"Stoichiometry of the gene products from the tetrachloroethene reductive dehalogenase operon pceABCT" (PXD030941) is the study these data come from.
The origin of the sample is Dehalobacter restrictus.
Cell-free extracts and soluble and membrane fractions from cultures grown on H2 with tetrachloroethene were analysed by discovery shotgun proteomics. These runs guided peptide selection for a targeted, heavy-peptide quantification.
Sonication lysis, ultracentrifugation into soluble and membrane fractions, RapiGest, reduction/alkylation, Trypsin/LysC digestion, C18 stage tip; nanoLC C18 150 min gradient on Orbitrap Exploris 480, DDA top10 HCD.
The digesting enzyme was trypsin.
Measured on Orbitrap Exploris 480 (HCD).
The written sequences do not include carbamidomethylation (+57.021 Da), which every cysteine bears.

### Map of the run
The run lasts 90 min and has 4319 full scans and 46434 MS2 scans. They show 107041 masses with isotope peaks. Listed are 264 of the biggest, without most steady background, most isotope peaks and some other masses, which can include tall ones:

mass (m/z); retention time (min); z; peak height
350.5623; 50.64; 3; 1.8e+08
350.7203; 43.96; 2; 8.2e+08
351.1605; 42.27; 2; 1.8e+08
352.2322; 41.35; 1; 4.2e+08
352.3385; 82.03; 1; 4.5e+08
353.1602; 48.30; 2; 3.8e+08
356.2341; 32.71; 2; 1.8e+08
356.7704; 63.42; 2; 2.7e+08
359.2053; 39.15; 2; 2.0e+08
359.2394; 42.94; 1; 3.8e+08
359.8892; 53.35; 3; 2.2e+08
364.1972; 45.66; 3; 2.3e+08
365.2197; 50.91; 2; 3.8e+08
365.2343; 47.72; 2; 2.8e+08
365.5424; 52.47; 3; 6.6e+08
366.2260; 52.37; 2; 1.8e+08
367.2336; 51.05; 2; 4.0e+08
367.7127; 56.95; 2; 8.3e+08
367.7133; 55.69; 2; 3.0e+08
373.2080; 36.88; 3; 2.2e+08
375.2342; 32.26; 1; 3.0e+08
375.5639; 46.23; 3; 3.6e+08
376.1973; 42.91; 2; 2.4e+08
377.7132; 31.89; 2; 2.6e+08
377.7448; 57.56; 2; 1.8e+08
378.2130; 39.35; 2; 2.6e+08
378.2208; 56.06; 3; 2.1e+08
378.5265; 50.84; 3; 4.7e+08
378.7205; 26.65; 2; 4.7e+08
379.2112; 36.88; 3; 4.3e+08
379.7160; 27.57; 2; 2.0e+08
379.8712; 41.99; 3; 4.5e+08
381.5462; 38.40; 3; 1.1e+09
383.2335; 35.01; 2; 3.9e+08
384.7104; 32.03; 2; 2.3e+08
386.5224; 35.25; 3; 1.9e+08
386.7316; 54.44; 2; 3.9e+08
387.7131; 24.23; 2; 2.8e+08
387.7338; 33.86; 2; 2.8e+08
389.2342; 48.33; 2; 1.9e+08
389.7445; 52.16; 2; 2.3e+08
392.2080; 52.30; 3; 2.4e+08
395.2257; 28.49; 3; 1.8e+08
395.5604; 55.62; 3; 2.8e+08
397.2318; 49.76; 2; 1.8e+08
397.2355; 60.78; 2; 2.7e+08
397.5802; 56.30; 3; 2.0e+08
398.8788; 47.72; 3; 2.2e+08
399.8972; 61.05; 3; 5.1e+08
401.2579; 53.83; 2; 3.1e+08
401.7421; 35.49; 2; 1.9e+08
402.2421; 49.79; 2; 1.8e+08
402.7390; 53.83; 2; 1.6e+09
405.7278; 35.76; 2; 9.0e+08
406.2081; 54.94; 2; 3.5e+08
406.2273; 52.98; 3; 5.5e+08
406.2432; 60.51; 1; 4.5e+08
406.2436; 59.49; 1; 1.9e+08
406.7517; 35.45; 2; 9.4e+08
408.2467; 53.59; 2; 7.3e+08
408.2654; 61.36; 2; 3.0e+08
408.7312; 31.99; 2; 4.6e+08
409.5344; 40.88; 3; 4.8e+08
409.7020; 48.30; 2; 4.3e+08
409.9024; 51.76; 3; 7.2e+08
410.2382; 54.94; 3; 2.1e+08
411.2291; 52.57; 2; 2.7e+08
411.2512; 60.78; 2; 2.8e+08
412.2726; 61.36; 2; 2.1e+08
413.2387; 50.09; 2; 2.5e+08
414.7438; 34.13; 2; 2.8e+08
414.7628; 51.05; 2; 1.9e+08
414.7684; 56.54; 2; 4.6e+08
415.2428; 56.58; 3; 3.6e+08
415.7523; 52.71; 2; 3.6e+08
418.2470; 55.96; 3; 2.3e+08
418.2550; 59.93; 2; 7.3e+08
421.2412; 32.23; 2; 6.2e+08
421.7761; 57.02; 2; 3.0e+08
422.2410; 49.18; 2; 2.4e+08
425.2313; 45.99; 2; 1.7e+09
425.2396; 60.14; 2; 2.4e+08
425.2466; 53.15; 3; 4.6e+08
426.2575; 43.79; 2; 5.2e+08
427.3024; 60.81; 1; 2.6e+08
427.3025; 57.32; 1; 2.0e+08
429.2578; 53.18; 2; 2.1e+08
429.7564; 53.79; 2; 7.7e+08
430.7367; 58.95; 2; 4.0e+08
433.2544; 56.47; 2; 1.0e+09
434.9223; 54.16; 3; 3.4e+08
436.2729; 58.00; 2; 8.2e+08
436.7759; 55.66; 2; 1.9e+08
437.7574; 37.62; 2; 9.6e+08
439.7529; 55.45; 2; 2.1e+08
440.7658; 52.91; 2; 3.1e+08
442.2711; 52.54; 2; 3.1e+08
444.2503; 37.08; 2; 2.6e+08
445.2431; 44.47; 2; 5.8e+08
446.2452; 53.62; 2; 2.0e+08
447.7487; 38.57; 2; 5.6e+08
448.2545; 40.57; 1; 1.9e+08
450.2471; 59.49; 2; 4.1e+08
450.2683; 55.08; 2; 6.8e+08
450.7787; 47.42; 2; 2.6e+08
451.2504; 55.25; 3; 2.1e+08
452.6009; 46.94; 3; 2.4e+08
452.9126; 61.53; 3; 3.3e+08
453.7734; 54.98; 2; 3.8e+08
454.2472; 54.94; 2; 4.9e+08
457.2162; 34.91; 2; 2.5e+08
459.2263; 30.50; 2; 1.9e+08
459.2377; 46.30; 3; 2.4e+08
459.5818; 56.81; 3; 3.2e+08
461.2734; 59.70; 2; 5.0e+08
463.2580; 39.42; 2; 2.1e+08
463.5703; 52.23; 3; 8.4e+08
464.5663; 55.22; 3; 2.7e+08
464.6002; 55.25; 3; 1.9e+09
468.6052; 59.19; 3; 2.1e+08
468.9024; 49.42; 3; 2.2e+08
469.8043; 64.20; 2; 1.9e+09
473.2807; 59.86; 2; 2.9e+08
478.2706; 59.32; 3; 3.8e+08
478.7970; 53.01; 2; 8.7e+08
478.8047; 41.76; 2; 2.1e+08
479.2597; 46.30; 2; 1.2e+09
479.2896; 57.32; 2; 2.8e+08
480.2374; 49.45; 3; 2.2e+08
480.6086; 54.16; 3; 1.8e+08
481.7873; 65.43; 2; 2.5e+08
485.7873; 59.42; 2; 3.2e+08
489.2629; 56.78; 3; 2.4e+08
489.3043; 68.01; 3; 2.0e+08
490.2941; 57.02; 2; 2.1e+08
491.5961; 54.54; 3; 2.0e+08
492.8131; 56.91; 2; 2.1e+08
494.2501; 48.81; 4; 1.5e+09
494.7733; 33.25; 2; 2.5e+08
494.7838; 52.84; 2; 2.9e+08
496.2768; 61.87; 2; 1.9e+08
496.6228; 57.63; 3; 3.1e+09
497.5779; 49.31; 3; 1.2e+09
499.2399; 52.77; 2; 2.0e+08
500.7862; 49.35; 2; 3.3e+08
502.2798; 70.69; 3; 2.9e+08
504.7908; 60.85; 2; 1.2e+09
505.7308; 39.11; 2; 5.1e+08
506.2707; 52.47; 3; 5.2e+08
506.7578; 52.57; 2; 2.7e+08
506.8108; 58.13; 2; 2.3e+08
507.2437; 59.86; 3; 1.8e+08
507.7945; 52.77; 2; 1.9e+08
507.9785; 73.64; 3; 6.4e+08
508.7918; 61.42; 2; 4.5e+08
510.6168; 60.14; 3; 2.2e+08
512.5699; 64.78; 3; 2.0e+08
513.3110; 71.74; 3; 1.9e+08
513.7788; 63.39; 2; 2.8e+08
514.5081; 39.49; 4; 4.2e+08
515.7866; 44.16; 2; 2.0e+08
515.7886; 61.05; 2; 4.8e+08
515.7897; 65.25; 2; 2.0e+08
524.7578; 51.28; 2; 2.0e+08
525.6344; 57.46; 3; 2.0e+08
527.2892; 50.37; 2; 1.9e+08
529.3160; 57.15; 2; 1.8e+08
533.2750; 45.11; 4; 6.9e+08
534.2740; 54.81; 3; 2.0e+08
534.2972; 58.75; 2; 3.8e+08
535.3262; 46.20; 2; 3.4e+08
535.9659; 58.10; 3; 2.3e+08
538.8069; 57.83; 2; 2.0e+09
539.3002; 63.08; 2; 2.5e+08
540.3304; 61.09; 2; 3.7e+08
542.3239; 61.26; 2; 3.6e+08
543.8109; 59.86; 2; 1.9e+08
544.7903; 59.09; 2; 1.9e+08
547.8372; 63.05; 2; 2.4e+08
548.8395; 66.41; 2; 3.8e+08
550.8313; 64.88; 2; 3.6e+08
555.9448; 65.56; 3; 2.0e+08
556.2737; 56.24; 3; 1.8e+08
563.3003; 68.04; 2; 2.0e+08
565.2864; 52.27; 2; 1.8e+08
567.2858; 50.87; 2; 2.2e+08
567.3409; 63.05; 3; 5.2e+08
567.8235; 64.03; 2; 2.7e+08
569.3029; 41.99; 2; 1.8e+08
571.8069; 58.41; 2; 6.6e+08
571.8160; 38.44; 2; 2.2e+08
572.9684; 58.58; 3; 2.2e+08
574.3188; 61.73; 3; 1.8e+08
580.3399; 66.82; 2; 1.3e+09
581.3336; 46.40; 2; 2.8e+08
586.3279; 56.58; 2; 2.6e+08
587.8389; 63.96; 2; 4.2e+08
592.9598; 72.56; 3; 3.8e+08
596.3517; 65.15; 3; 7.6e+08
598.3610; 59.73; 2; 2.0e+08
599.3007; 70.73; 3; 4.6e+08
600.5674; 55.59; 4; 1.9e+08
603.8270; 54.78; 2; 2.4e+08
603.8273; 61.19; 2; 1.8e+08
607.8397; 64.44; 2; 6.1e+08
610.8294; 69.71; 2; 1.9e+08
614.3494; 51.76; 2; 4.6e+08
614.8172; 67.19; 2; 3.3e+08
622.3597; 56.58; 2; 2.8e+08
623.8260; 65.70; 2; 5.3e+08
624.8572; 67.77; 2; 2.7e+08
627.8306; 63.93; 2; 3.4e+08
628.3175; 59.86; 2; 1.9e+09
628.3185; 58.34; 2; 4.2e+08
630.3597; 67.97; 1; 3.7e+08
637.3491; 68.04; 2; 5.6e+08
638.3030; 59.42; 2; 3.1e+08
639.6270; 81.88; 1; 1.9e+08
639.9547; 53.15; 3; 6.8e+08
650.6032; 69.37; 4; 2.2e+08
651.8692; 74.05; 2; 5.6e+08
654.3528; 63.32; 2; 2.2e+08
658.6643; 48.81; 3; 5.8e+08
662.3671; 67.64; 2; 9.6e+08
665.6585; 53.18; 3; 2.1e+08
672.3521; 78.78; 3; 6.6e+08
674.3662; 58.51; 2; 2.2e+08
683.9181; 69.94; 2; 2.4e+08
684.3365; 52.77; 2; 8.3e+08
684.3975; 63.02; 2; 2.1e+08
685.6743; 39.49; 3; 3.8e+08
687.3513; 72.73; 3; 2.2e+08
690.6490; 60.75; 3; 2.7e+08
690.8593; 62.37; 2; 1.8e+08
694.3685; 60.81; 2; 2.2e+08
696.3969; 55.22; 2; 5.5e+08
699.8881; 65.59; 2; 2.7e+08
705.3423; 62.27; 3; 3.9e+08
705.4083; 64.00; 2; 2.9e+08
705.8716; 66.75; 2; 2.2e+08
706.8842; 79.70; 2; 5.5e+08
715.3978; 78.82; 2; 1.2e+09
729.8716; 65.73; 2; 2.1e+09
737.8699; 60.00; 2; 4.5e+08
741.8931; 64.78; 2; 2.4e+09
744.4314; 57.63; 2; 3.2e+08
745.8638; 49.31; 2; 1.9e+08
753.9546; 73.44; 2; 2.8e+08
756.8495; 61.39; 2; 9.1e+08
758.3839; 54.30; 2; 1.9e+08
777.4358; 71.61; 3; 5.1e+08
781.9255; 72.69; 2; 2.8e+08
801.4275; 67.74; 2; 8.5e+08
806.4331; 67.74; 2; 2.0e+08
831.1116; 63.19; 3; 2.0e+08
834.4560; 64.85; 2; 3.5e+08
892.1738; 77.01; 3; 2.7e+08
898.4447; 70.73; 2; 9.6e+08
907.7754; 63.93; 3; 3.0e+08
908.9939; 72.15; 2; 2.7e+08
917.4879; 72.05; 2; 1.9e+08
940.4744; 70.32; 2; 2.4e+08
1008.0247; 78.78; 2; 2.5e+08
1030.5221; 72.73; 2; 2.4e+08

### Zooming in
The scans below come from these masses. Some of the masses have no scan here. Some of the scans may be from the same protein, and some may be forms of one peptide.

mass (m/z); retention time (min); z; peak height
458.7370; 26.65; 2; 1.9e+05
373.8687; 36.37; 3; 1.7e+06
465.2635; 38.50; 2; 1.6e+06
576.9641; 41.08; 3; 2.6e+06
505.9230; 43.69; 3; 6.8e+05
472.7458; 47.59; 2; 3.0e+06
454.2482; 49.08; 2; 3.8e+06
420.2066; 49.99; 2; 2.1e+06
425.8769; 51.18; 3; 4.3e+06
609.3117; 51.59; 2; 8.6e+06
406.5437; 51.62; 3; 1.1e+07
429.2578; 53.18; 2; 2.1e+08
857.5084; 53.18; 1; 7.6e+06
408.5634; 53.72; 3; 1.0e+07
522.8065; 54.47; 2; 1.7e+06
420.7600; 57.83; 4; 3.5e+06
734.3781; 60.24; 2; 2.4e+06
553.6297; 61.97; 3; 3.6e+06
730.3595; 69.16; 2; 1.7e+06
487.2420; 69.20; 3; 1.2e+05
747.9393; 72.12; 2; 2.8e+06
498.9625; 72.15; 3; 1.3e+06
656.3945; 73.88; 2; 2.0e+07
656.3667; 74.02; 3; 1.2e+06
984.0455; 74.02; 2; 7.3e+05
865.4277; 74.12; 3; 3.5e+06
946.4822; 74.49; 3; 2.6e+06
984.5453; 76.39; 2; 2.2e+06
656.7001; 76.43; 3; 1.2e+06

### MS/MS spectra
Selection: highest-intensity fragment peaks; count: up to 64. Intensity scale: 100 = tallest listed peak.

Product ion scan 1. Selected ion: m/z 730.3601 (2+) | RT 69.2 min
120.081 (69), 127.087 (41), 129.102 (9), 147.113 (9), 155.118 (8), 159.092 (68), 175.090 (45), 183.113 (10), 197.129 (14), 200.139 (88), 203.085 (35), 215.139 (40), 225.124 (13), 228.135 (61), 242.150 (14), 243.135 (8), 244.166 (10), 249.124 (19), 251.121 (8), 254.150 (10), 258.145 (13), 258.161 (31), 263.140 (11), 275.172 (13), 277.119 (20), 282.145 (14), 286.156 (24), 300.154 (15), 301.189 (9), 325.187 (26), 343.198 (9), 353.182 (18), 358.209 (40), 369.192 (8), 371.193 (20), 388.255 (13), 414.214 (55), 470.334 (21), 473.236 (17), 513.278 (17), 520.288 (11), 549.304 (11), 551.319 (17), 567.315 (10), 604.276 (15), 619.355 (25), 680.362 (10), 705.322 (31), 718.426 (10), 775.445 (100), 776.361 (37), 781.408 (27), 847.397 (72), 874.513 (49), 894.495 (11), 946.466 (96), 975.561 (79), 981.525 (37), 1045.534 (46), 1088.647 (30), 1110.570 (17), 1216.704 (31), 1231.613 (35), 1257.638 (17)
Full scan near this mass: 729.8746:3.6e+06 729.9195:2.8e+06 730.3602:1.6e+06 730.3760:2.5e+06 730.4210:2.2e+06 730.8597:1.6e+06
Peak identities:
147.113 → y1 +K
275.172 → y2 +Q
388.255 → y3 +L
551.319 → y4 +Y
680.362 → y5 +E
781.408 → y6 +T
894.495 → y7 +L
981.525 → y8 +S
1110.570 → y9 +E
1257.638 → y10 +F
203.085 → b2 +AM
129.102 → y1-H2O
258.145 → y2-NH3
175.090 → a2
120.081 → immonium F
Sequences that fit:
#1 AMFESLTEYLQK	99%
From: D-aminoacyl-tRNA deacylase (dtd, A0A857DHG7)

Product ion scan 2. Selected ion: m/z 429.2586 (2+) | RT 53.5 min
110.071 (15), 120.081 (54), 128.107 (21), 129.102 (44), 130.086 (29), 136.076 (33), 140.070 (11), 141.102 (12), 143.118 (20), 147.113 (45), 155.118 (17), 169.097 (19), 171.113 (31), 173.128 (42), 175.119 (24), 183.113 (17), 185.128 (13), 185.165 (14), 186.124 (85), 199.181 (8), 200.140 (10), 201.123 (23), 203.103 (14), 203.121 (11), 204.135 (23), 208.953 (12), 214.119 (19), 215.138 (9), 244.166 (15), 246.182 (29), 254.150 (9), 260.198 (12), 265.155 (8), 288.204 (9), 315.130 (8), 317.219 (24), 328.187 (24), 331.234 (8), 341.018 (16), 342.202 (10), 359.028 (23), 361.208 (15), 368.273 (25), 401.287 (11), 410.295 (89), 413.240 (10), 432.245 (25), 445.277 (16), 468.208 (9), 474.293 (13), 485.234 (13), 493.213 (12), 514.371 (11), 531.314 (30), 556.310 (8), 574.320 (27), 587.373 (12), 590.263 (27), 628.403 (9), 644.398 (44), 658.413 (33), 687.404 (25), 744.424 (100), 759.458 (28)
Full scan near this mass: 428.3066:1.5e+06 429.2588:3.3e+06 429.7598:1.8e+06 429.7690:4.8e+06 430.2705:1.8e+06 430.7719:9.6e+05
Peak identities:
147.113 → y1 +K
260.198 → y2 +L
331.234 → y3 +A
445.277 → y4 +N
574.320 → y5 +E
687.404 → y6 +L
744.424 → y7 +G
171.113 → b2 +LG
413.240 → b4 +LE
129.102 → y1-H2O
130.086 → y1-NH3
556.310 → y5-H2O
143.118 → a2
315.130 → ENA internal
Sequences that fit:
#1 LGLENALK	99%
From: AAA family ATPase (GQ588_06630, A0A857DGA5)
Apparently also in the isolation window: VTALIDVK [z=2] - b2 201.123, y2 246.182, y3 361.208, y4 474.293, y5 587.373, y6 658.413, y7 759.458

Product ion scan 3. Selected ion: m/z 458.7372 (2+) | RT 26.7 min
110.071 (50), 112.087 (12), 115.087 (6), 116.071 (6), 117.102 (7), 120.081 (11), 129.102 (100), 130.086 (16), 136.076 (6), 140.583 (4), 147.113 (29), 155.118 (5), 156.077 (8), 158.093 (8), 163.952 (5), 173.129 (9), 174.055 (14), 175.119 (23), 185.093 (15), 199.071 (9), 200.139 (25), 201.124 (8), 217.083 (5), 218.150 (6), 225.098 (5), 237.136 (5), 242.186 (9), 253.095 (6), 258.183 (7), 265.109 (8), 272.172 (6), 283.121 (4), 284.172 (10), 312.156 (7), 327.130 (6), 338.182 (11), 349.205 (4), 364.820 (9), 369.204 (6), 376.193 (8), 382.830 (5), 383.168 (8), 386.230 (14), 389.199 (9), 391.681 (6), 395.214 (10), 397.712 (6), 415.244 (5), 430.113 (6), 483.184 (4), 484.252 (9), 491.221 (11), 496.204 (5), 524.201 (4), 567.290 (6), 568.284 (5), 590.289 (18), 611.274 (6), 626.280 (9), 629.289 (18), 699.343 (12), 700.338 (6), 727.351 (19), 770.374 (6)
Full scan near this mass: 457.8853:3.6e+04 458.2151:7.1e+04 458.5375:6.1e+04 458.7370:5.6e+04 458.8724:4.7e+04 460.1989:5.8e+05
Peak identities: -
Sequences that fit: no peptide assigned

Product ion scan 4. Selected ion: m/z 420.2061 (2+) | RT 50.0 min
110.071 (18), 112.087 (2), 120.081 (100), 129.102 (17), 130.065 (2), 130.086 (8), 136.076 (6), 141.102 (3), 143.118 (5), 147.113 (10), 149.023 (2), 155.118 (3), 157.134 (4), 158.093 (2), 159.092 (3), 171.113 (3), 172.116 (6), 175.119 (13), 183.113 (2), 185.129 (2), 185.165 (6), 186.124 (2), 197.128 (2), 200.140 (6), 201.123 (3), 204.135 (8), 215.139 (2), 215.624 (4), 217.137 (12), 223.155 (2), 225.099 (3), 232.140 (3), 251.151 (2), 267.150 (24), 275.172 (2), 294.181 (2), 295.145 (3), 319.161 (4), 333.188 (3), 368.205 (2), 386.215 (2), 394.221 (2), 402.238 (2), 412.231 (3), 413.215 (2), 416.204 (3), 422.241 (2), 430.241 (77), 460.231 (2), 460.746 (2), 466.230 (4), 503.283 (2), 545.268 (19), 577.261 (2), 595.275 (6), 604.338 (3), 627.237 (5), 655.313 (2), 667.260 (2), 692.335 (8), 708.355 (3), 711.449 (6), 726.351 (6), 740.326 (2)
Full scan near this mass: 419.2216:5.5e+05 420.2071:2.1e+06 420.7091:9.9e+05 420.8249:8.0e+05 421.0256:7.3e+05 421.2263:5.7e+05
Peak identities:
175.119 → y1 +R
232.140 → y2 +G
333.188 → y3 +T
430.241 → y4 +P
215.624 → y4++
545.268 → y5 +D
692.335 → y6 +F
295.145 → b2 +FF
158.093 → y1-NH3
412.231 → y4-H2O
413.215 → y4-NH3
267.150 → a2
112.087 → immonium R-NH3
120.081 → immonium F
Sequences that fit:
#1 FFDPTGR	99%
From: AAA family ATPase (GQ588_06630, A0A857DGA5)

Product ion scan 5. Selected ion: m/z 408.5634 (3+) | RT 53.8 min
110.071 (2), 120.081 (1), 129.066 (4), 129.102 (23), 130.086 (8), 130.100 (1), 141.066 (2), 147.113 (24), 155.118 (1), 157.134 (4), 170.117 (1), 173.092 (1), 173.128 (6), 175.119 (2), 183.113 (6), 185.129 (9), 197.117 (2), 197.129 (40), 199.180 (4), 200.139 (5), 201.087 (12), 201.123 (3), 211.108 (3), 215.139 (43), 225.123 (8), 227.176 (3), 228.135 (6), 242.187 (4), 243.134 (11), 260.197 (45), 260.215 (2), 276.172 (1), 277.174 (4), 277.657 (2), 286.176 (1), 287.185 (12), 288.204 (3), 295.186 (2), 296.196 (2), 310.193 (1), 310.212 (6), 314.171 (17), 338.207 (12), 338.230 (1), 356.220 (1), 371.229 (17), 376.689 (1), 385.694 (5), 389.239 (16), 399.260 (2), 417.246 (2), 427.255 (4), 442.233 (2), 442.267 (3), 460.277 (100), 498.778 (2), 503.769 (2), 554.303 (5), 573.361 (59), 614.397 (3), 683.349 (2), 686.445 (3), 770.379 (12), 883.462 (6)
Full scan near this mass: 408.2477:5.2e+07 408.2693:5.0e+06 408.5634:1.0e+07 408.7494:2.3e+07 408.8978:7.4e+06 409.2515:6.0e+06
Peak identities:
175.119 → y1 +R
288.204 → y2 +L
417.246 → y3 +E
554.303 → y4 +H
277.657 → y4++
683.349 → y5 +E
770.379 → y6 +S
385.694 → y6++
883.462 → y7 +L
442.233 → y7++
498.778 → y8++ +L
228.135 → b2 +LN
376.689 → y6-H2O++
211.108 → b2-NH3
200.139 → a2
110.071 → immonium H
Sequences that fit:
#1 LNLLSEHELR	90%
From: AAA family ATPase (GQ588_06630, A0A857DGA5)

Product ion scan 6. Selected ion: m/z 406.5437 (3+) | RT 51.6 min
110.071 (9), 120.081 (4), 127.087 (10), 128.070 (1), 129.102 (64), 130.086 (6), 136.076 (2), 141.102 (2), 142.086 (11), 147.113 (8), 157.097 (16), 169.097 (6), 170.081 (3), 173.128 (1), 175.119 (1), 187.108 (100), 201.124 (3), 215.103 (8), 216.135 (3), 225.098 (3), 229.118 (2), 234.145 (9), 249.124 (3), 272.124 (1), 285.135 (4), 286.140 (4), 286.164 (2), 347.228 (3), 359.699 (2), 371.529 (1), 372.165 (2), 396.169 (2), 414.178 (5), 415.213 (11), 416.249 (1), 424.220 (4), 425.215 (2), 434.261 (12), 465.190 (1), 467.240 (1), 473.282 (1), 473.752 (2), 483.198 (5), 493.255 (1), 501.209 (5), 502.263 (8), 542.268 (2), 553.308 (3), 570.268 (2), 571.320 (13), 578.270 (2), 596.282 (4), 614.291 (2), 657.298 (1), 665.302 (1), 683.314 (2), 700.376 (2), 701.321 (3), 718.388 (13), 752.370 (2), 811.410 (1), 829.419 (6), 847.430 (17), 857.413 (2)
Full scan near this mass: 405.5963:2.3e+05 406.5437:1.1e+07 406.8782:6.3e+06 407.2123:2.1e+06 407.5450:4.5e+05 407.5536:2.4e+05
Peak identities:
147.113 → y1 +K
234.145 → y2 +S
347.228 → y3 +L
434.261 → y4 +S
571.320 → y5 +H
286.164 → y5++
718.388 → y6 +F
359.699 → y6++
847.430 → y7 +E
424.220 → y7++
473.752 → y8++ +V
502.263 → y9++ +G
215.103 → b2 +DV
272.124 → b3 +G
129.102 → y1-H2O
130.086 → y1-NH3
216.135 → y2-H2O
416.249 → y4-H2O
553.308 → y5-H2O
700.376 → y6-H2O
829.419 → y7-H2O
415.213 → y7-H2O++
493.255 → y9-H2O++
187.108 → a2
157.097 → VG internal
173.128 → SL-CO internal
201.124 → SL internal
225.098 → HS internal
229.118 → VE internal
285.135 → FH internal
286.140 → GVE internal
372.165 → FHS internal
396.169 → EFH-H2O internal
414.178 → EFH internal
425.215 → HSLS internal
501.209 → EFHS internal
110.071 → immonium H
120.081 → immonium F
Sequences that fit:
#1 DVGVEFHSLSK	99%
From: Aminotransferase class I/II-fold pyridoxal phosphate-dependent enzyme (GQ588_06330, A0A857DIH8)

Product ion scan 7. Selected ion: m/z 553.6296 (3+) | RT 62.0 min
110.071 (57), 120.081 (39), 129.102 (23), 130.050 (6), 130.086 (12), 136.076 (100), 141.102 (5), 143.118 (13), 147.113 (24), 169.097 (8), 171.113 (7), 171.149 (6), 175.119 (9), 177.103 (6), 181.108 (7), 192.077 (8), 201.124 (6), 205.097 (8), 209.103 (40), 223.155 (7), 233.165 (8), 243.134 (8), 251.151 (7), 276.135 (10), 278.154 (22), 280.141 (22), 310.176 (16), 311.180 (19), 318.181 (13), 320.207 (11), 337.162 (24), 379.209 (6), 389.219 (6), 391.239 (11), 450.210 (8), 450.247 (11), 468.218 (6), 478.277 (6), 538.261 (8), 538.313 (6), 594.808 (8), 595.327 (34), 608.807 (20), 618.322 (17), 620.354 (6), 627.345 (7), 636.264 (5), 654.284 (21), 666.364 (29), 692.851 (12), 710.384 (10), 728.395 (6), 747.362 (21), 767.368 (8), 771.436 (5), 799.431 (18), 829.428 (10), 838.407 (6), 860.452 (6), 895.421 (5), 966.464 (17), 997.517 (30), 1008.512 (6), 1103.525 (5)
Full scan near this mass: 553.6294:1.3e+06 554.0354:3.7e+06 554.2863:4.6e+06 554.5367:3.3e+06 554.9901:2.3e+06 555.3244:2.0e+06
Peak identities:
175.119 → y1 +R
618.322 → y5
747.362 → y6 +E
860.452 → y7 +I
627.345 → b5
728.395 → b6 +T
799.431 → b7 +A
710.384 → b6-H2O
771.436 → a7
Sequences that fit:
#1 RIDLETAIESVQER	90%
From: AAA family ATPase (GQ588_06630, A0A857DGA5)

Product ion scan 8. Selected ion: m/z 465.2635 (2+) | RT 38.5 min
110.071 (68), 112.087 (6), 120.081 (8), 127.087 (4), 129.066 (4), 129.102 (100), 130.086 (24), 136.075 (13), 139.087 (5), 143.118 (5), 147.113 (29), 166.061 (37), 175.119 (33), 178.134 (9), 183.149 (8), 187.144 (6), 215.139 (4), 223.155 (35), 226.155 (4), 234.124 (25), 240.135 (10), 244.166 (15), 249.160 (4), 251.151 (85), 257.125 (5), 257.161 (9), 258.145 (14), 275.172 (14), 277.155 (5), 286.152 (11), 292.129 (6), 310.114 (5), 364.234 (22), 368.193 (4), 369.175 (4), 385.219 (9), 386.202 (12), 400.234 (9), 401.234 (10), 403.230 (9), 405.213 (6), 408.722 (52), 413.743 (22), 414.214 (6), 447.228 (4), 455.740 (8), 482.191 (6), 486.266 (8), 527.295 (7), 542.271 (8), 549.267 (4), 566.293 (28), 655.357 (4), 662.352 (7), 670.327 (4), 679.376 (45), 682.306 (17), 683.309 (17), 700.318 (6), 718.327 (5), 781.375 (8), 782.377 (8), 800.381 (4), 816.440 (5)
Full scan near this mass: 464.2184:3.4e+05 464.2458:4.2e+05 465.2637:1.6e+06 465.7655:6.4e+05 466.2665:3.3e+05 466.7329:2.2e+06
Peak identities:
147.113 → y1 +K
275.172 → y2 +Q
403.230 → y3 +Q
566.293 → y4 +Y
679.376 → y5 +L
816.440 → y6 +H
408.722 → y6++
251.151 → b2 +LH
364.234 → b3 +L
527.295 → b4 +Y
655.357 → b5 +Q
129.102 → y1-H2O
130.086 → y1-NH3
257.161 → y2-H2O
258.145 → y2-NH3
385.219 → y3-H2O
386.202 → y3-NH3
549.267 → y4-NH3
662.352 → y5-NH3
223.155 → a2
249.160 → LY-CO internal
257.125 → QQ internal
277.155 → LY internal
292.129 → YQ internal
405.213 → LYQ internal
414.214 → HLY internal
542.271 → HLYQ internal
110.071 → immonium H
136.075 → immonium Y
Sequences that fit:
#1 LHLYQQK	98%
From: AAA family ATPase (GQ588_06630, A0A857DGA5)

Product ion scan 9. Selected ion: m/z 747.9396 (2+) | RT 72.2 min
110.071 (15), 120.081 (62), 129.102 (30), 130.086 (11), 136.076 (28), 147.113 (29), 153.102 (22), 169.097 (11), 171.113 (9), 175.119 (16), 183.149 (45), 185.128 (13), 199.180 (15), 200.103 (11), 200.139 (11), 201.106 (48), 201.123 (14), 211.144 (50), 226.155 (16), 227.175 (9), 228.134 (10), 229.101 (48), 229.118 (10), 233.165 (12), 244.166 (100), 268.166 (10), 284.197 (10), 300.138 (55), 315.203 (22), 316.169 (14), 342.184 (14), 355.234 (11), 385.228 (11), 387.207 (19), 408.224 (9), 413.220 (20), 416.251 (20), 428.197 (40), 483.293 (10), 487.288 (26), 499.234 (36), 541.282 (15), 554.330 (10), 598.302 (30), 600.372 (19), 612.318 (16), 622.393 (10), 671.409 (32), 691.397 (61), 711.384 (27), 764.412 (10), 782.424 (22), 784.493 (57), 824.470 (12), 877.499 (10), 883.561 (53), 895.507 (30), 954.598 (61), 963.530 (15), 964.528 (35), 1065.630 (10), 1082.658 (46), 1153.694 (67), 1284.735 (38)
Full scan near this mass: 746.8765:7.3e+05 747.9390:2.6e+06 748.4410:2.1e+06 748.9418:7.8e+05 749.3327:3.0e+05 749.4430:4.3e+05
Peak identities:
147.113 → y1 +K
244.166 → y2 +P
315.203 → y3 +A
416.251 → y4 +T
487.288 → y5 +A
600.372 → y6 +I
671.409 → y7 +A
784.493 → y8 +L
883.561 → y9 +V
954.598 → y10 +A
1082.658 → y11 +Q
1153.694 → y12 +A
1284.735 → y13 +M
691.397 → y14++ +P
211.144 → b2 +IP
342.184 → b3 +M
413.220 → b4 +A
541.282 → b5 +Q
612.318 → b6 +A
711.384 → b7 +V
824.470 → b8 +L
895.507 → b9 +A
129.102 → y1-H2O
130.086 → y1-NH3
226.155 → y2-H2O
1065.630 → y11-NH3
877.499 → b9-H2O
183.149 → a2
385.228 → a4
169.097 → AP internal
171.113 → AV internal
185.128 → LA internal
200.103 → AQ internal
201.106 → PM-CO internal
229.101 → PM internal
284.197 → AVL internal
300.138 → PMA internal
355.234 → AVLA internal
428.197 → PMAQ internal
499.234 → PMAQA internal
598.302 → PMAQAV internal
Sequences that fit:
#1 IPMAQAVLAIATAPK	99%
From: AAA family ATPase (GQ588_06630, A0A857DGA5)

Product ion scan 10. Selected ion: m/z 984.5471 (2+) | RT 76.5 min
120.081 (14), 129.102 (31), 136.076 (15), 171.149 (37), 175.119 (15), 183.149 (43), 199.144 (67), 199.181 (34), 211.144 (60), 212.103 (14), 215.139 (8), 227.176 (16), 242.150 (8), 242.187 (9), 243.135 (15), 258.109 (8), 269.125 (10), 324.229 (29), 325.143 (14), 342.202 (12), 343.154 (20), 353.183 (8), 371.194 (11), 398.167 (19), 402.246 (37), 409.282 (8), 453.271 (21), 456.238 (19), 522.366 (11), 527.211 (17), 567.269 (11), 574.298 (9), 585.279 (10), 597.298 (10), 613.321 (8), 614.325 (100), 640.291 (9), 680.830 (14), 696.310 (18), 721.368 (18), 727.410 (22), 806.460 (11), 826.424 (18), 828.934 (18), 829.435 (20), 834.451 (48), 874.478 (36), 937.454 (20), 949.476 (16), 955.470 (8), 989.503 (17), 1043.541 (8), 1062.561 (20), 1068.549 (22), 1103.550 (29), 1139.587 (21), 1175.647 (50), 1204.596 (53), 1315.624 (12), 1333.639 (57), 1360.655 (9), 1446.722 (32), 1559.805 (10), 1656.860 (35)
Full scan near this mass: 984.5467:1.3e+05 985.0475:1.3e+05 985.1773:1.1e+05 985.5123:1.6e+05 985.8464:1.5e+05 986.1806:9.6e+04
Peak identities:
175.119 → y1 +R
402.246 → y3 +LN
614.325 → y5 +PD
727.410 → y6 +L
874.478 → y7 +F
989.503 → y8 +D
1103.550 → y9 +N
1204.596 → y10 +T
1333.639 → y11 +E
1446.722 → y12 +L
1559.805 → y13 +L
1656.860 → y14 +P
828.934 → y14++
199.144 → b2 +VV
409.282 → b4 +LP
522.366 → b5 +L
597.298 → y5-NH3
1315.624 → y11-H2O
171.149 → a2
183.149 → LP-CO internal
199.181 → LL-CO internal
211.144 → LP internal
215.139 → LE-CO internal
227.176 → LL internal
243.135 → LE internal
324.229 → LPL internal
453.271 → PLLE internal
120.081 → immonium F
829.435 → y14++ iso1
Sequences that fit:
#1 VVLPLLETNDFLPDLNR	99%
From: Aminotransferase class I/II-fold pyridoxal phosphate-dependent enzyme (GQ588_06330, A0A857DIH8)

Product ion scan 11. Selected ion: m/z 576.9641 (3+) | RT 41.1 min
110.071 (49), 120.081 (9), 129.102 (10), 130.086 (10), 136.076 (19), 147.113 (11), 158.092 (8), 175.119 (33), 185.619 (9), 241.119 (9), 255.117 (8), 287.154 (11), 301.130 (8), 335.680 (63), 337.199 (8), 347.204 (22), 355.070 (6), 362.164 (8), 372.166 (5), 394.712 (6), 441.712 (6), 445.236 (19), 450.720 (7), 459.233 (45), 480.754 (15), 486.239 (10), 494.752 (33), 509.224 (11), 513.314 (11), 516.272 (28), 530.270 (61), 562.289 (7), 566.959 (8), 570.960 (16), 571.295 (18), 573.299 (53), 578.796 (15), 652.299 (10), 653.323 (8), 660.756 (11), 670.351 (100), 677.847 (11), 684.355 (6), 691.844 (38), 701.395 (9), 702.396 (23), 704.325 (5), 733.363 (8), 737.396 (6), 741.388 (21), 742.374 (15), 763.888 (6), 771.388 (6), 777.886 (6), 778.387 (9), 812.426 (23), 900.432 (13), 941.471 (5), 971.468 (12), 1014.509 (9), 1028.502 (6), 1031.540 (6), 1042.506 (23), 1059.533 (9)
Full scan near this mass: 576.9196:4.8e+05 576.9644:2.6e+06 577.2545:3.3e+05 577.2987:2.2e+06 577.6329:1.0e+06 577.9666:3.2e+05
Peak identities:
175.119 → y1 +R
347.204 → y3 +TA
573.299 → y5 +PE
287.154 → y5++
670.351 → y6 +P
335.680 → y6++
741.388 → y7 +A
812.426 → y8 +A
941.471 → y9 +E
1028.502 → y10 +S
185.619 → b3++ +GRR
394.712 → b7++
459.233 → b8++ +E
494.752 → b9++ +A
1059.533 → b10 +A
530.270 → b10++
578.796 → b11++ +P
691.844 → b13++ +PE
742.374 → b14++ +T
777.886 → b15++ +A
158.092 → y1-NH3
653.323 → y6-NH3
684.355 → b6-NH3
771.388 → b7-NH3
900.432 → b8-NH3
450.720 → b8-NH3++
971.468 → b9-NH3
486.239 → b9-NH3++
1042.506 → b10-NH3
733.363 → b14-H2O++
1031.540 → a10
570.960 → precursor-H2O+++
120.081 → immonium F
571.295 → precursor-H2O+++ iso1
778.387 → b15++ iso1
Sequences that fit:
#1 GRRPSFSEAAPPETAR	99%
From: D-aminoacyl-tRNA deacylase (dtd, A0A857DHG7)

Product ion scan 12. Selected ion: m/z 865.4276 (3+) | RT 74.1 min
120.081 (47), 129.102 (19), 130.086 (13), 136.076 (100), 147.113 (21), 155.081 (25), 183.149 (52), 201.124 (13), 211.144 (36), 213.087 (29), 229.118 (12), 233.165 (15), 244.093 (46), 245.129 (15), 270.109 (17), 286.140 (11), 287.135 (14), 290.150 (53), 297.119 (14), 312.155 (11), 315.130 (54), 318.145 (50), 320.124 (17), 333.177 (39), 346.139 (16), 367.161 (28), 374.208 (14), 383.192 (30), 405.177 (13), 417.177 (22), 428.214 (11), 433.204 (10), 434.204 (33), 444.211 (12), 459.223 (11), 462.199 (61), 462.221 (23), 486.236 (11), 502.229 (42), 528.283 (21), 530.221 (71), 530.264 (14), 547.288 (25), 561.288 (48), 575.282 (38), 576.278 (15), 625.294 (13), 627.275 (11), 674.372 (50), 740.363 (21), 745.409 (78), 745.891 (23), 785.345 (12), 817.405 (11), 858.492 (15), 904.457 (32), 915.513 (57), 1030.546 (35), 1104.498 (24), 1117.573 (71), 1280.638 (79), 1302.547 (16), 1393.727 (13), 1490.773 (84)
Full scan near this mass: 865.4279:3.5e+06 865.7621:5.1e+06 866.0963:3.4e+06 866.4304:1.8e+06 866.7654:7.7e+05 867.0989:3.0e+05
Peak identities:
147.113 → y1 +K
333.177 → y3 +GE
462.221 → y4 +E
561.288 → y5 +V
674.372 → y6 +L
745.409 → y7 +A
858.492 → y8 +L
915.513 → y9 +G
1030.546 → y10 +D
1117.573 → y11 +S
1280.638 → y12 +Y
1393.727 → y13 +I
1490.773 → y14 +P
745.891 → y14++
904.457 → y17++ +PGY
244.093 → b3 +GDA
315.130 → b4 +A
462.199 → b5 +F
575.282 → b6 +I
1104.498 → b11
129.102 → y1-H2O
130.086 → y1-NH3
444.211 → y4-H2O
297.119 → b4-H2O
287.135 → a4
434.204 → a5
547.288 → a6
155.081 → PG internal
183.149 → IP-CO internal
201.124 → VE-CO internal
211.144 → IP internal
213.087 → PD internal
229.118 → VE internal
270.109 → DPG internal
286.140 → DGL internal
290.150 → AAF internal
318.145 → PGY internal
367.161 → PDPG internal
374.208 → YPI internal
405.177 → DAAF internal
528.283 → PGYPI internal
530.221 → PDPGY internal
627.275 → PDPGYP internal
120.081 → immonium F
136.076 → immonium Y
Sequences that fit:
#1 GDAAFIPDPGYPIYSDGLALVEGEK	99%
From: Aminotransferase class I/II-fold pyridoxal phosphate-dependent enzyme (GQ588_06330, A0A857DIH8)

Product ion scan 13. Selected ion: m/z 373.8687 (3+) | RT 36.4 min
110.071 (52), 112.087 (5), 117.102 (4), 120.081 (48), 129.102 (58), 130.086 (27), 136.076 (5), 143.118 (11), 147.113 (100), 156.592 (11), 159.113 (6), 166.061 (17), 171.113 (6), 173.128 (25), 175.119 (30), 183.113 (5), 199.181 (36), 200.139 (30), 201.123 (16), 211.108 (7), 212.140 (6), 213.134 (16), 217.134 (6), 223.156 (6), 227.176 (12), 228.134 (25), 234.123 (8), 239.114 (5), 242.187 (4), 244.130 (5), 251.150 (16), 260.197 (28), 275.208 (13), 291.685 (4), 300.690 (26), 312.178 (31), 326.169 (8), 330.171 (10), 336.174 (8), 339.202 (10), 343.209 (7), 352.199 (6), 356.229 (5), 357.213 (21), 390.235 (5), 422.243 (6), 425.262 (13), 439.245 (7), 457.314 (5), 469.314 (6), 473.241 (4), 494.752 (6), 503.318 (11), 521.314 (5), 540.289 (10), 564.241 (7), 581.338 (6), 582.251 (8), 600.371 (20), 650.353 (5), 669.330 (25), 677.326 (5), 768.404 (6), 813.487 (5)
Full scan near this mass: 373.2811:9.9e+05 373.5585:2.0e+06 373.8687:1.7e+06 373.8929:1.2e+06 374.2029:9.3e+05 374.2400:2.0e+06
Peak identities:
175.119 → y1 +R
312.178 → y2 +H
156.592 → y2++
425.262 → y3 +I
213.134 → y3++
540.289 → y4 +D
669.330 → y5 +E
768.404 → y6 +V
336.174 → y8+++ +HT
251.150 → b2 +IH
352.199 → b3 +T
473.241 → b8++
494.752 → y8-H2O++
217.134 → b4-H2O++
677.326 → b6-H2O
223.156 → a2
110.071 → immonium H
112.087 → immonium R-NH3
Sequences that fit:
#1 IHTVEDIHR	99%
From: Heme chaperone HemW (hemW, A0A857DEP5)
Apparently also in the isolation window: KLGGLEVM[Oxidation]KK [z=3] - y1 147.113, b2 242.187, y2 275.208, b4 356.229, y3 422.243, b5 469.314, y4 521.314, y5 650.353

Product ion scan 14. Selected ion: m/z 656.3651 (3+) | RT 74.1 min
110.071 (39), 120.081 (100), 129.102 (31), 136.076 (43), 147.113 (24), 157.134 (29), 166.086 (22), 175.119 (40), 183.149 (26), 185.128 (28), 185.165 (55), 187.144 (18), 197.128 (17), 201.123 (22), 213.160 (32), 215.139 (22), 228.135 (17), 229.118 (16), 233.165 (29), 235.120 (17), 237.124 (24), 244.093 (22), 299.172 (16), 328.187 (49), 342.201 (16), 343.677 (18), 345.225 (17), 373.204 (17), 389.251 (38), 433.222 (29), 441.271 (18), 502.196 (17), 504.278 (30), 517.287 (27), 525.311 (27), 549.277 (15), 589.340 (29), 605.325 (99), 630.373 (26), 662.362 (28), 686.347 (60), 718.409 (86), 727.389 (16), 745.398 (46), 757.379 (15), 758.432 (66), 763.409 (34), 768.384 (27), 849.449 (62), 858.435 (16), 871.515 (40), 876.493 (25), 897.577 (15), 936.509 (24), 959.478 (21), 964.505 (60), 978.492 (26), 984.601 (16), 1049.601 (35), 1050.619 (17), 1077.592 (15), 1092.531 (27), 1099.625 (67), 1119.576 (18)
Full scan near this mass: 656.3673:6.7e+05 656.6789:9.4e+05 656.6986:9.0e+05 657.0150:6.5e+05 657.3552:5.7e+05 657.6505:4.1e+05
Peak identities:
175.119 → y1 +R
345.225 → y3 +GI
686.347 → y6 +PED
343.677 → y6++
757.379 → y7 +A
858.435 → y8 +T
959.478 → y9 +T
185.128 → b2 +AL
299.172 → b3 +N
157.134 → a2
Sequences that fit:
#1 ALNALELAVLTTAPEDGIR	90%
From: AAA family ATPase (GQ588_06630, A0A857DGA5)

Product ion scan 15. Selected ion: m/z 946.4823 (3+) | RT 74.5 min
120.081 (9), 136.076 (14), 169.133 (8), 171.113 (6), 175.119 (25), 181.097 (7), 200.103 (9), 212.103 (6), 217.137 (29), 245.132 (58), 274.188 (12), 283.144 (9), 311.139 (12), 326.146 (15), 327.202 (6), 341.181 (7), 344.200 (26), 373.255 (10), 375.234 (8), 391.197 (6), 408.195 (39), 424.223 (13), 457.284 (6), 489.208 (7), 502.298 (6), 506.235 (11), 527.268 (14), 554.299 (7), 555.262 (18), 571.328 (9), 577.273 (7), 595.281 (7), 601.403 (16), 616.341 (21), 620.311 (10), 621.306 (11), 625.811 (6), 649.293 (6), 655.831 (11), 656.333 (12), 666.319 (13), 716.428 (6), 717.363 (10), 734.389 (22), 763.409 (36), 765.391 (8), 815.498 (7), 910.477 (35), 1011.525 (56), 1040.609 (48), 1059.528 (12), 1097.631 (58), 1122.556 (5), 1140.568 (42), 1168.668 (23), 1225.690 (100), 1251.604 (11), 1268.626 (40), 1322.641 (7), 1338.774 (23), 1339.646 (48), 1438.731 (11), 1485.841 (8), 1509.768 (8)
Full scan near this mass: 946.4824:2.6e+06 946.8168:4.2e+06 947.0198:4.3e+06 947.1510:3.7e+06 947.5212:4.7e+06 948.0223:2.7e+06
Peak identities:
175.119 → y1 +R
274.188 → y2 +V
373.255 → y3 +V
502.298 → y4 +E
616.341 → y5 +N
763.409 → y6 +F
910.477 → y7 +F
1011.525 → y8 +T
1140.568 → y9 +E
1268.626 → y10 +Q
1438.731 → y12 +VA
1509.768 → y13 +A
245.132 → b2 +LM
344.200 → b3 +V
457.284 → b4 +L
571.328 → b5 +N
734.389 → b6 +Y
1059.528 → b9 +PNN
1122.556 → y9-H2O
1251.604 → y10-NH3
625.811 → y10-H2O++
1322.641 → y11-NH3
554.299 → b5-NH3
717.363 → b6-NH3
217.137 → a2
171.113 → AV internal
200.103 → AQ internal
212.103 → PN internal
326.146 → PNN internal
327.202 → VLN internal
341.181 → PTAA internal
391.197 → LNY internal
489.208 → NYPN internal
595.281 → PNNPTA internal
120.081 → immonium F
136.076 → immonium Y
Sequences that fit:
#1 LMVLNYPNNPTAAVAQETFFNEVVR	99%
From: Aminotransferase class I/II-fold pyridoxal phosphate-dependent enzyme (GQ588_06330, A0A857DIH8)
Apparently also in the isolation window: MIYFIGAGPGAVDLITVR [z=2] - y3 375.234, b3 408.195, b4 555.262, y5 601.403, y6 716.428, y7 815.498, y10 1040.609, y11 1097.631, y12 1168.668, y13 1225.690, y14 1338.774, y15 1485.841

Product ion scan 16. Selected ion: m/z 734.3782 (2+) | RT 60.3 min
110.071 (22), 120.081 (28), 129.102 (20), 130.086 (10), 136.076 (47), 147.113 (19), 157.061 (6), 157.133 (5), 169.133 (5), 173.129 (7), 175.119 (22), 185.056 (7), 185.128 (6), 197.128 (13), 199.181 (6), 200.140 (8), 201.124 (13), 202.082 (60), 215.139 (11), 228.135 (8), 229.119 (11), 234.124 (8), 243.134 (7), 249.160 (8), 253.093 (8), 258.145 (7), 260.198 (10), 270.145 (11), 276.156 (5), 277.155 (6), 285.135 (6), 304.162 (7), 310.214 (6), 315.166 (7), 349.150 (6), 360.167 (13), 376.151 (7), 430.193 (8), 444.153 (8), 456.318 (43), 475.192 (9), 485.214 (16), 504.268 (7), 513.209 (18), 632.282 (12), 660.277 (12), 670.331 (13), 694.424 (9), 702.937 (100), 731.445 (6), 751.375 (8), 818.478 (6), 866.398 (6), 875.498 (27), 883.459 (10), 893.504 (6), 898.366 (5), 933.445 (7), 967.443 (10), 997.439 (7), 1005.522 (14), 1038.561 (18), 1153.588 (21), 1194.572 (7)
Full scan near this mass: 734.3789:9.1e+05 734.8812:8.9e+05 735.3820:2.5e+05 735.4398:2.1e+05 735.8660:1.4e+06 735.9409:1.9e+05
Peak identities:
147.113 → y1 +K
260.198 → y2 +L
456.318 → y4 +PV
731.445 → y6 +FQ
818.478 → y7 +S
875.498 → y8 +G
1038.561 → y9 +Y
1153.588 → y10 +D
202.082 → b2 +SN
315.166 → b3 +I
430.193 → b4 +D
129.102 → y1-H2O
130.086 → y1-NH3
185.056 → b2-NH3
310.214 → PVL internal
120.081 → immonium F
136.076 → immonium Y
Sequences that fit:
#1 SNIDYGSFQPVLK	99%
From: Aminotransferase class I/II-fold pyridoxal phosphate-dependent enzyme (GQ588_06330, A0A857DIH8)

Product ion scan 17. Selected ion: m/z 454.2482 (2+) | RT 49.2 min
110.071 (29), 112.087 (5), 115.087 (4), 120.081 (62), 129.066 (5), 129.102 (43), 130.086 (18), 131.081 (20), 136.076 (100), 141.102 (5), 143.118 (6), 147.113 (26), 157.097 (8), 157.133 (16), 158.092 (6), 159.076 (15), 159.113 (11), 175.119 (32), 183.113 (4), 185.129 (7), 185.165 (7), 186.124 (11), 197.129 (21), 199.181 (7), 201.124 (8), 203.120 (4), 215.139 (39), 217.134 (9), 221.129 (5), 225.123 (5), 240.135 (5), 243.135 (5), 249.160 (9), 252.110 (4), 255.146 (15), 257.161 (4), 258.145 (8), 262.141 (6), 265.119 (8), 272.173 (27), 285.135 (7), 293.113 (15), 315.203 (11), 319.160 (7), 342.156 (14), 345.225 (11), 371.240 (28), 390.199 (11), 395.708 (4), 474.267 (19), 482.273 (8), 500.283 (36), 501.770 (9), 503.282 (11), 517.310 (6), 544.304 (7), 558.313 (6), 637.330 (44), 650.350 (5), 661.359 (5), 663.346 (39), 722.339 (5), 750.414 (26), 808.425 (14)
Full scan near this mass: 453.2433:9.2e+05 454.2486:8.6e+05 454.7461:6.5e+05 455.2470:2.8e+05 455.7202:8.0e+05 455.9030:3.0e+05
Peak identities:
262.141 → y2 +KD
319.160 → y3 +G
390.199 → y4 +A
503.282 → y5 +L
650.350 → y6 +F
808.425 → y8 +GT
157.097 → b2 +VG
258.145 → b3 +T
395.708 → y8-H2O++
240.135 → b3-H2O
500.283 → b5-H2O
129.102 → a2
257.161 → AGK internal
120.081 → immonium F
Sequences that fit:
#1 VGTFLAGKD	95%
From: Aminotransferase class I/II-fold pyridoxal phosphate-dependent enzyme (GQ588_06330, A0A857DIH8)
Apparently also in the isolation window: SALYEGIR [z=2] - b2 159.076, y1 175.119, y3 345.225, y4 474.267, y5 637.330, y6 750.414

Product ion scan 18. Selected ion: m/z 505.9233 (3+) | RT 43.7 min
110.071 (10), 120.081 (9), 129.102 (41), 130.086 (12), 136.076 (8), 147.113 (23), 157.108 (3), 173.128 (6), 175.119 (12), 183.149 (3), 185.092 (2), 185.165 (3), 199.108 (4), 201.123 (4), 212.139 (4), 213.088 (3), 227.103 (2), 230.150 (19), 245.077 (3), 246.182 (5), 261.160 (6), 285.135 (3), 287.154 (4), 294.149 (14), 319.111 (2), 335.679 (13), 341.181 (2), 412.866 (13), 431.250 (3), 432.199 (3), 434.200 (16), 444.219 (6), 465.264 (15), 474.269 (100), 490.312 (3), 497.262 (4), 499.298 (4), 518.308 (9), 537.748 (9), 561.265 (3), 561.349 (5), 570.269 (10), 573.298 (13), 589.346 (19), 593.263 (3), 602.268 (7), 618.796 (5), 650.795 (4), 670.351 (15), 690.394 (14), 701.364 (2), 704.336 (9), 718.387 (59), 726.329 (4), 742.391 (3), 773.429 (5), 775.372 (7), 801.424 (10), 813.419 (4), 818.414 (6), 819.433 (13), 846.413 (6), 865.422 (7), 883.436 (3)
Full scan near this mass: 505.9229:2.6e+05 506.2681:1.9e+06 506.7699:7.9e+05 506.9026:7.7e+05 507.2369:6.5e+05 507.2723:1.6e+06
Against scan 11, the neutral mass is about 213.12 Da lighter. The peaks in common include that scan's y1, y5, y5++, y6 and y6++. Moved by the same mass: scan 11's b10 to 846.413 (b8 here).
Peak identities:
175.119 → y1 +R
573.298 → y5
287.154 → y5++
670.351 → y6 +P
335.679 → y6++
704.336 → b6
775.372 → b7 +A
846.413 → b8 +A
157.108 → y1-H2O
818.414 → a8
120.081 → immonium F
Sequences that fit:
#1 RPSFSEAAPPETAR	90%
From: D-aminoacyl-tRNA deacylase (dtd, A0A857DHG7)
Apparently also in the isolation window: RITFAEM[Oxidation]K [z=2] - y1 147.113, y2 294.149, b4 518.308, b5 589.346, b6 718.387, b7 865.422

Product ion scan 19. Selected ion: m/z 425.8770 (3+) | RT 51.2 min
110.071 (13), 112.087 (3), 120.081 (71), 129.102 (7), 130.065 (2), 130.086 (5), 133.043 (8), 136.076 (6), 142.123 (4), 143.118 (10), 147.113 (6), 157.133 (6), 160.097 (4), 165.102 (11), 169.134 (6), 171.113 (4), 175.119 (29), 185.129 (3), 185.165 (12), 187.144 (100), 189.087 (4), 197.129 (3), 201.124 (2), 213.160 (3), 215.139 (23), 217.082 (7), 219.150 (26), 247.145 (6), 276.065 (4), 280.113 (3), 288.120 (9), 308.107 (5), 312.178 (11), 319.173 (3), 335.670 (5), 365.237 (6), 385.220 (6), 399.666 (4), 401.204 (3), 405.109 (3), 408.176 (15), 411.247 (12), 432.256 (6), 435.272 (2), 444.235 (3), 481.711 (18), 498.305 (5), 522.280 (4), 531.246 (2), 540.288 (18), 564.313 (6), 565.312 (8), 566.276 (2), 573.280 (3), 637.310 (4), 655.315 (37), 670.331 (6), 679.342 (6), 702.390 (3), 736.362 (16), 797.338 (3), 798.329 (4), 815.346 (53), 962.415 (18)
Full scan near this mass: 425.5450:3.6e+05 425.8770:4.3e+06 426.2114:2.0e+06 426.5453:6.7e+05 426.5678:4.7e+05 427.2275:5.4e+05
Peak identities:
175.119 → y1 +R
312.178 → y2 +H
411.247 → y3 +V
540.288 → y4 +E
655.315 → y5 +D
815.346 → y6 +C
408.176 → y6++
962.415 → y7 +F
481.711 → y7++
531.246 → y8++ +V
215.139 → b2 +TL
522.280 → y4-H2O
637.310 → y5-H2O
797.338 → y6-H2O
399.666 → y6-NH3++
197.129 → b2-H2O
187.144 → a2
185.165 → LV-CO internal
213.160 → LV internal
219.150 → VF-CO internal
247.145 → VF internal
276.065 → CD internal
280.113 → FC-CO internal
308.107 → FC internal
405.109 → CDE internal
110.071 → immonium H
112.087 → immonium R-NH3
120.081 → immonium F
133.043 → immonium C(cam)
Sequences that fit:
#1 TLVFCDEVHR	99%
From: AAA family ATPase (GQ588_06630, A0A857DGA5)

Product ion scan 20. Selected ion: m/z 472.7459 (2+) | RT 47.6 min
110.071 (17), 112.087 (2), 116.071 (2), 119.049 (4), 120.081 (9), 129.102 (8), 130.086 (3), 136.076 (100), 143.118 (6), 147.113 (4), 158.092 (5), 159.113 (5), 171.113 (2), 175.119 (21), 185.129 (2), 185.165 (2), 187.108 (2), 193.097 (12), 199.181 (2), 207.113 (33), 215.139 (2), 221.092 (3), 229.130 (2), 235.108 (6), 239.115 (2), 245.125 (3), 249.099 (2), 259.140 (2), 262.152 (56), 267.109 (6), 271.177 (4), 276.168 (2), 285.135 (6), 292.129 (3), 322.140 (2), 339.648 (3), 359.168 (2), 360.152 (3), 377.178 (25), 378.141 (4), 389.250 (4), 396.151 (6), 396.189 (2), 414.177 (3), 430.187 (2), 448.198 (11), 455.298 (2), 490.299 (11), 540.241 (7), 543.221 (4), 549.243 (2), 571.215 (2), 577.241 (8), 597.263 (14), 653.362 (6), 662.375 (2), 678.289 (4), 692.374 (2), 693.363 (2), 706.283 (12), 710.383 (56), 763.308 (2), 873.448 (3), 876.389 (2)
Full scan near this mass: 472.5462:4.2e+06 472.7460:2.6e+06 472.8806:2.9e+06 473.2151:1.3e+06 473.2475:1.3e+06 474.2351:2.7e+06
Peak identities:
175.119 → y1 +R
276.168 → y2 +T
389.250 → y3 +L
490.299 → y4 +T
653.362 → y5 +Y
710.383 → y6 +G
873.448 → y7 +Y
235.108 → b2 +AY
292.129 → b3 +G
158.092 → y1-NH3
259.140 → y2-NH3
692.374 → y6-H2O
693.363 → y6-NH3
207.113 → a2
193.097 → YG-CO internal
215.139 → TL internal
221.092 → YG internal
322.140 → GYT internal
112.087 → immonium R-NH3
136.076 → immonium Y
Sequences that fit:
#1 AYGYTLTR	99%
From: Aminotransferase class I/II-fold pyridoxal phosphate-dependent enzyme (GQ588_06330, A0A857DIH8)

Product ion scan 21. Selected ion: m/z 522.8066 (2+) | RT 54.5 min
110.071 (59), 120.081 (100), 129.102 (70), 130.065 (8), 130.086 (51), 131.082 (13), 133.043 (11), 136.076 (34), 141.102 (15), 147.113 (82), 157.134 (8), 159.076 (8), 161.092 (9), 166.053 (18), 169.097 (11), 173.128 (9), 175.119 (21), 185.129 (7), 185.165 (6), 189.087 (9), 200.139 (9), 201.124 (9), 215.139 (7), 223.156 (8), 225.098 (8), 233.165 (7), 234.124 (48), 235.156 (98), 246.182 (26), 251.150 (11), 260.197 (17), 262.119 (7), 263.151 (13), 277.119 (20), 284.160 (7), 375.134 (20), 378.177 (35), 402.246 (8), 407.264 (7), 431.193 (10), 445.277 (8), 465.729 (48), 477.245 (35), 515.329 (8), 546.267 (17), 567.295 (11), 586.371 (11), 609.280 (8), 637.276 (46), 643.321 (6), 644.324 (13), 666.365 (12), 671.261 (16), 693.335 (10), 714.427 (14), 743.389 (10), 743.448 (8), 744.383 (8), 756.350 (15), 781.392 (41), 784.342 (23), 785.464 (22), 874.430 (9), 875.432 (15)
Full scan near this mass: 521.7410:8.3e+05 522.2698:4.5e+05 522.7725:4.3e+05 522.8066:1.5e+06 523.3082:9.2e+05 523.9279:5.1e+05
Peak identities:
147.113 → y1 +K
445.277 → y4 +IAN
743.448 → y7 +AQV
189.087 → b2 +TS
129.102 → y1-H2O
130.086 → y1-NH3
284.160 → b3-H2O
161.092 → a2
Sequences that fit:
#1 TSLAQVIANK	90%
From: AAA family ATPase (GQ588_06630, A0A857DGA5)

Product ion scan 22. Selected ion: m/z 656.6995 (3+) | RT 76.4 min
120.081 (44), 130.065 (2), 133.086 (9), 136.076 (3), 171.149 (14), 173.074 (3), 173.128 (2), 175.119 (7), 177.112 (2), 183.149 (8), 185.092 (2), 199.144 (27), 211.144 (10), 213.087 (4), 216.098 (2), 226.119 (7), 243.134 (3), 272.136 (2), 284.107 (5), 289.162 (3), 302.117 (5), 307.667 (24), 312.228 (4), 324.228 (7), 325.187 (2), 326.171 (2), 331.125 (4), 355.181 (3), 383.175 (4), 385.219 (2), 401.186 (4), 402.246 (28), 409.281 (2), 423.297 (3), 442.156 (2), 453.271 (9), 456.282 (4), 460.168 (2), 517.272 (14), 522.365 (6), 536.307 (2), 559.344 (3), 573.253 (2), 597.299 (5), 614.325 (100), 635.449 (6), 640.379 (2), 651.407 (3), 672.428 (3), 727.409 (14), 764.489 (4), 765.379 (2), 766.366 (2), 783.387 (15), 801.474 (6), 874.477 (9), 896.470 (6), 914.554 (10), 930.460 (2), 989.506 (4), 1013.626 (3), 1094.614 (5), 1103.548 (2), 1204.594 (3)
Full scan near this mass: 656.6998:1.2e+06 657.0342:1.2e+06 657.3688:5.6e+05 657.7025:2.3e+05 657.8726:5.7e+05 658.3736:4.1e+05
The same neutral mass as scan 10, in a different charge state and at about the same time. Shared peaks include scan 10's y1, y3, y5, y6, y7, y8, y9 and y10.
Peak identities:
175.119 → y1 +R
289.162 → y2 +N
402.246 → y3 +L
517.272 → y4 +D
614.325 → y5 +P
307.667 → y5++
727.409 → y6 +L
874.477 → y7 +F
989.506 → y8 +D
1103.548 → y9 +N
1204.594 → y10 +T
199.144 → b2 +VV
312.228 → b3 +L
409.281 → b4 +P
522.365 → b5 +L
635.449 → b6 +L
764.489 → b7 +E
1094.614 → b10 +TND
272.136 → y2-NH3
385.219 → y3-NH3
597.299 → y5-NH3
171.149 → a2
183.149 → LP-CO internal
185.092 → PD-CO internal
211.144 → LP internal
213.087 → PD internal
216.098 → TN internal
243.134 → LE internal
324.228 → LPL internal
326.171 → LPD internal
331.125 → TND internal
423.297 → VLPL internal
453.271 → PLLE internal
460.168 → ETND internal
120.081 → immonium F
Sequences that fit:
#1 VVLPLLETNDFLPDLNR	99%
From: Aminotransferase class I/II-fold pyridoxal phosphate-dependent enzyme (GQ588_06330, A0A857DIH8)

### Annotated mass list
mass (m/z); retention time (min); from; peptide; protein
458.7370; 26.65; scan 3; not assigned; -
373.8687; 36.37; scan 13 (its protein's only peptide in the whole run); IHTVEDIHR; hemW (rests on one peptide)
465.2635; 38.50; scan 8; LHLYQQK; AAA family ATPase (A0A857DGA5)
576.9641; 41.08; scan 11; GRRPSFSEAAPPETAR; dtd
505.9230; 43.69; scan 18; RPSFSEAAPPETAR; dtd
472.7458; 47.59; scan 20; AYGYTLTR; Aminotransferase class I/II-fold pyridoxal phosphate-dependent enzyme (A0A857DIH8)
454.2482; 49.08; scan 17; VGTFLAGKD; Aminotransferase class I/II-fold pyridoxal phosphate-dependent enzyme (A0A857DIH8)
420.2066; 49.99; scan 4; FFDPTGR; AAA family ATPase (A0A857DGA5)
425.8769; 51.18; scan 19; TLVFCDEVHR; AAA family ATPase (A0A857DGA5)
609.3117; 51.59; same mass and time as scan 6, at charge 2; DVGVEFHSLSK; Aminotransferase class I/II-fold pyridoxal phosphate-dependent enzyme (A0A857DIH8)
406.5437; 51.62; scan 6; DVGVEFHSLSK; Aminotransferase class I/II-fold pyridoxal phosphate-dependent enzyme (A0A857DIH8)
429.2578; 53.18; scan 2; LGLENALK; AAA family ATPase (A0A857DGA5)
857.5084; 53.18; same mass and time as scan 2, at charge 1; LGLENALK; AAA family ATPase (A0A857DGA5)
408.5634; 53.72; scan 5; LNLLSEHELR; AAA family ATPase (A0A857DGA5)
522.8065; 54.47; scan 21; TSLAQVIANK; AAA family ATPase (A0A857DGA5)
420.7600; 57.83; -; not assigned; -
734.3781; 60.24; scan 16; SNIDYGSFQPVLK; Aminotransferase class I/II-fold pyridoxal phosphate-dependent enzyme (A0A857DIH8)
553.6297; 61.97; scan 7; RIDLETAIESVQER; AAA family ATPase (A0A857DGA5)
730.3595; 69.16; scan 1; AMFESLTEYLQK; dtd
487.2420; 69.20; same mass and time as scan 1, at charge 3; AMFESLTEYLQK; dtd
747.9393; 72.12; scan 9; IPMAQAVLAIATAPK; AAA family ATPase (A0A857DGA5)
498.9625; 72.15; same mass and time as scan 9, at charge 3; IPMAQAVLAIATAPK; AAA family ATPase (A0A857DGA5)
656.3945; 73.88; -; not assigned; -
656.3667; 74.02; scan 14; ALNALELAVLTTAPEDGIR; AAA family ATPase (A0A857DGA5)
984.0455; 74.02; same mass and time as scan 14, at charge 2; ALNALELAVLTTAPEDGIR; AAA family ATPase (A0A857DGA5)
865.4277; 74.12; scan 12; GDAAFIPDPGYPIYSDGLALVEGEK; Aminotransferase class I/II-fold pyridoxal phosphate-dependent enzyme (A0A857DIH8)
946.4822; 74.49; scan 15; LMVLNYPNNPTAAVAQETFFNEVVR; Aminotransferase class I/II-fold pyridoxal phosphate-dependent enzyme (A0A857DIH8)
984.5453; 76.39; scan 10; VVLPLLETNDFLPDLNR; Aminotransferase class I/II-fold pyridoxal phosphate-dependent enzyme (A0A857DIH8)
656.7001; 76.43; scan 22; VVLPLLETNDFLPDLNR; Aminotransferase class I/II-fold pyridoxal phosphate-dependent enzyme (A0A857DIH8)

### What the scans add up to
- Scans 1, 11 and 18: 3 peptides of D-aminoacyl-tRNA deacylase (dtd, A0A857DHG7). These scans cover residues 88-115 of its 149 residues.
- Scans 2, 4, 5, 7, 8, 9, 14, 19 and 21: 9 peptides of AAA family ATPase (GQ588_06630, A0A857DGA5). These scans cover residues 64-73, 102-118, 163-180, 212-244, 331-345 and 414-420 of its 430 residues.
- Scans 6, 10, 12, 15, 16, 17, 20 and 22: 7 peptides of Aminotransferase class I/II-fold pyridoxal phosphate-dependent enzyme (GQ588_06330, A0A857DIH8). These scans cover residues 61-68, 116-157, 168-192, 228-238, 265-277 and 381-389 of its 389 residues.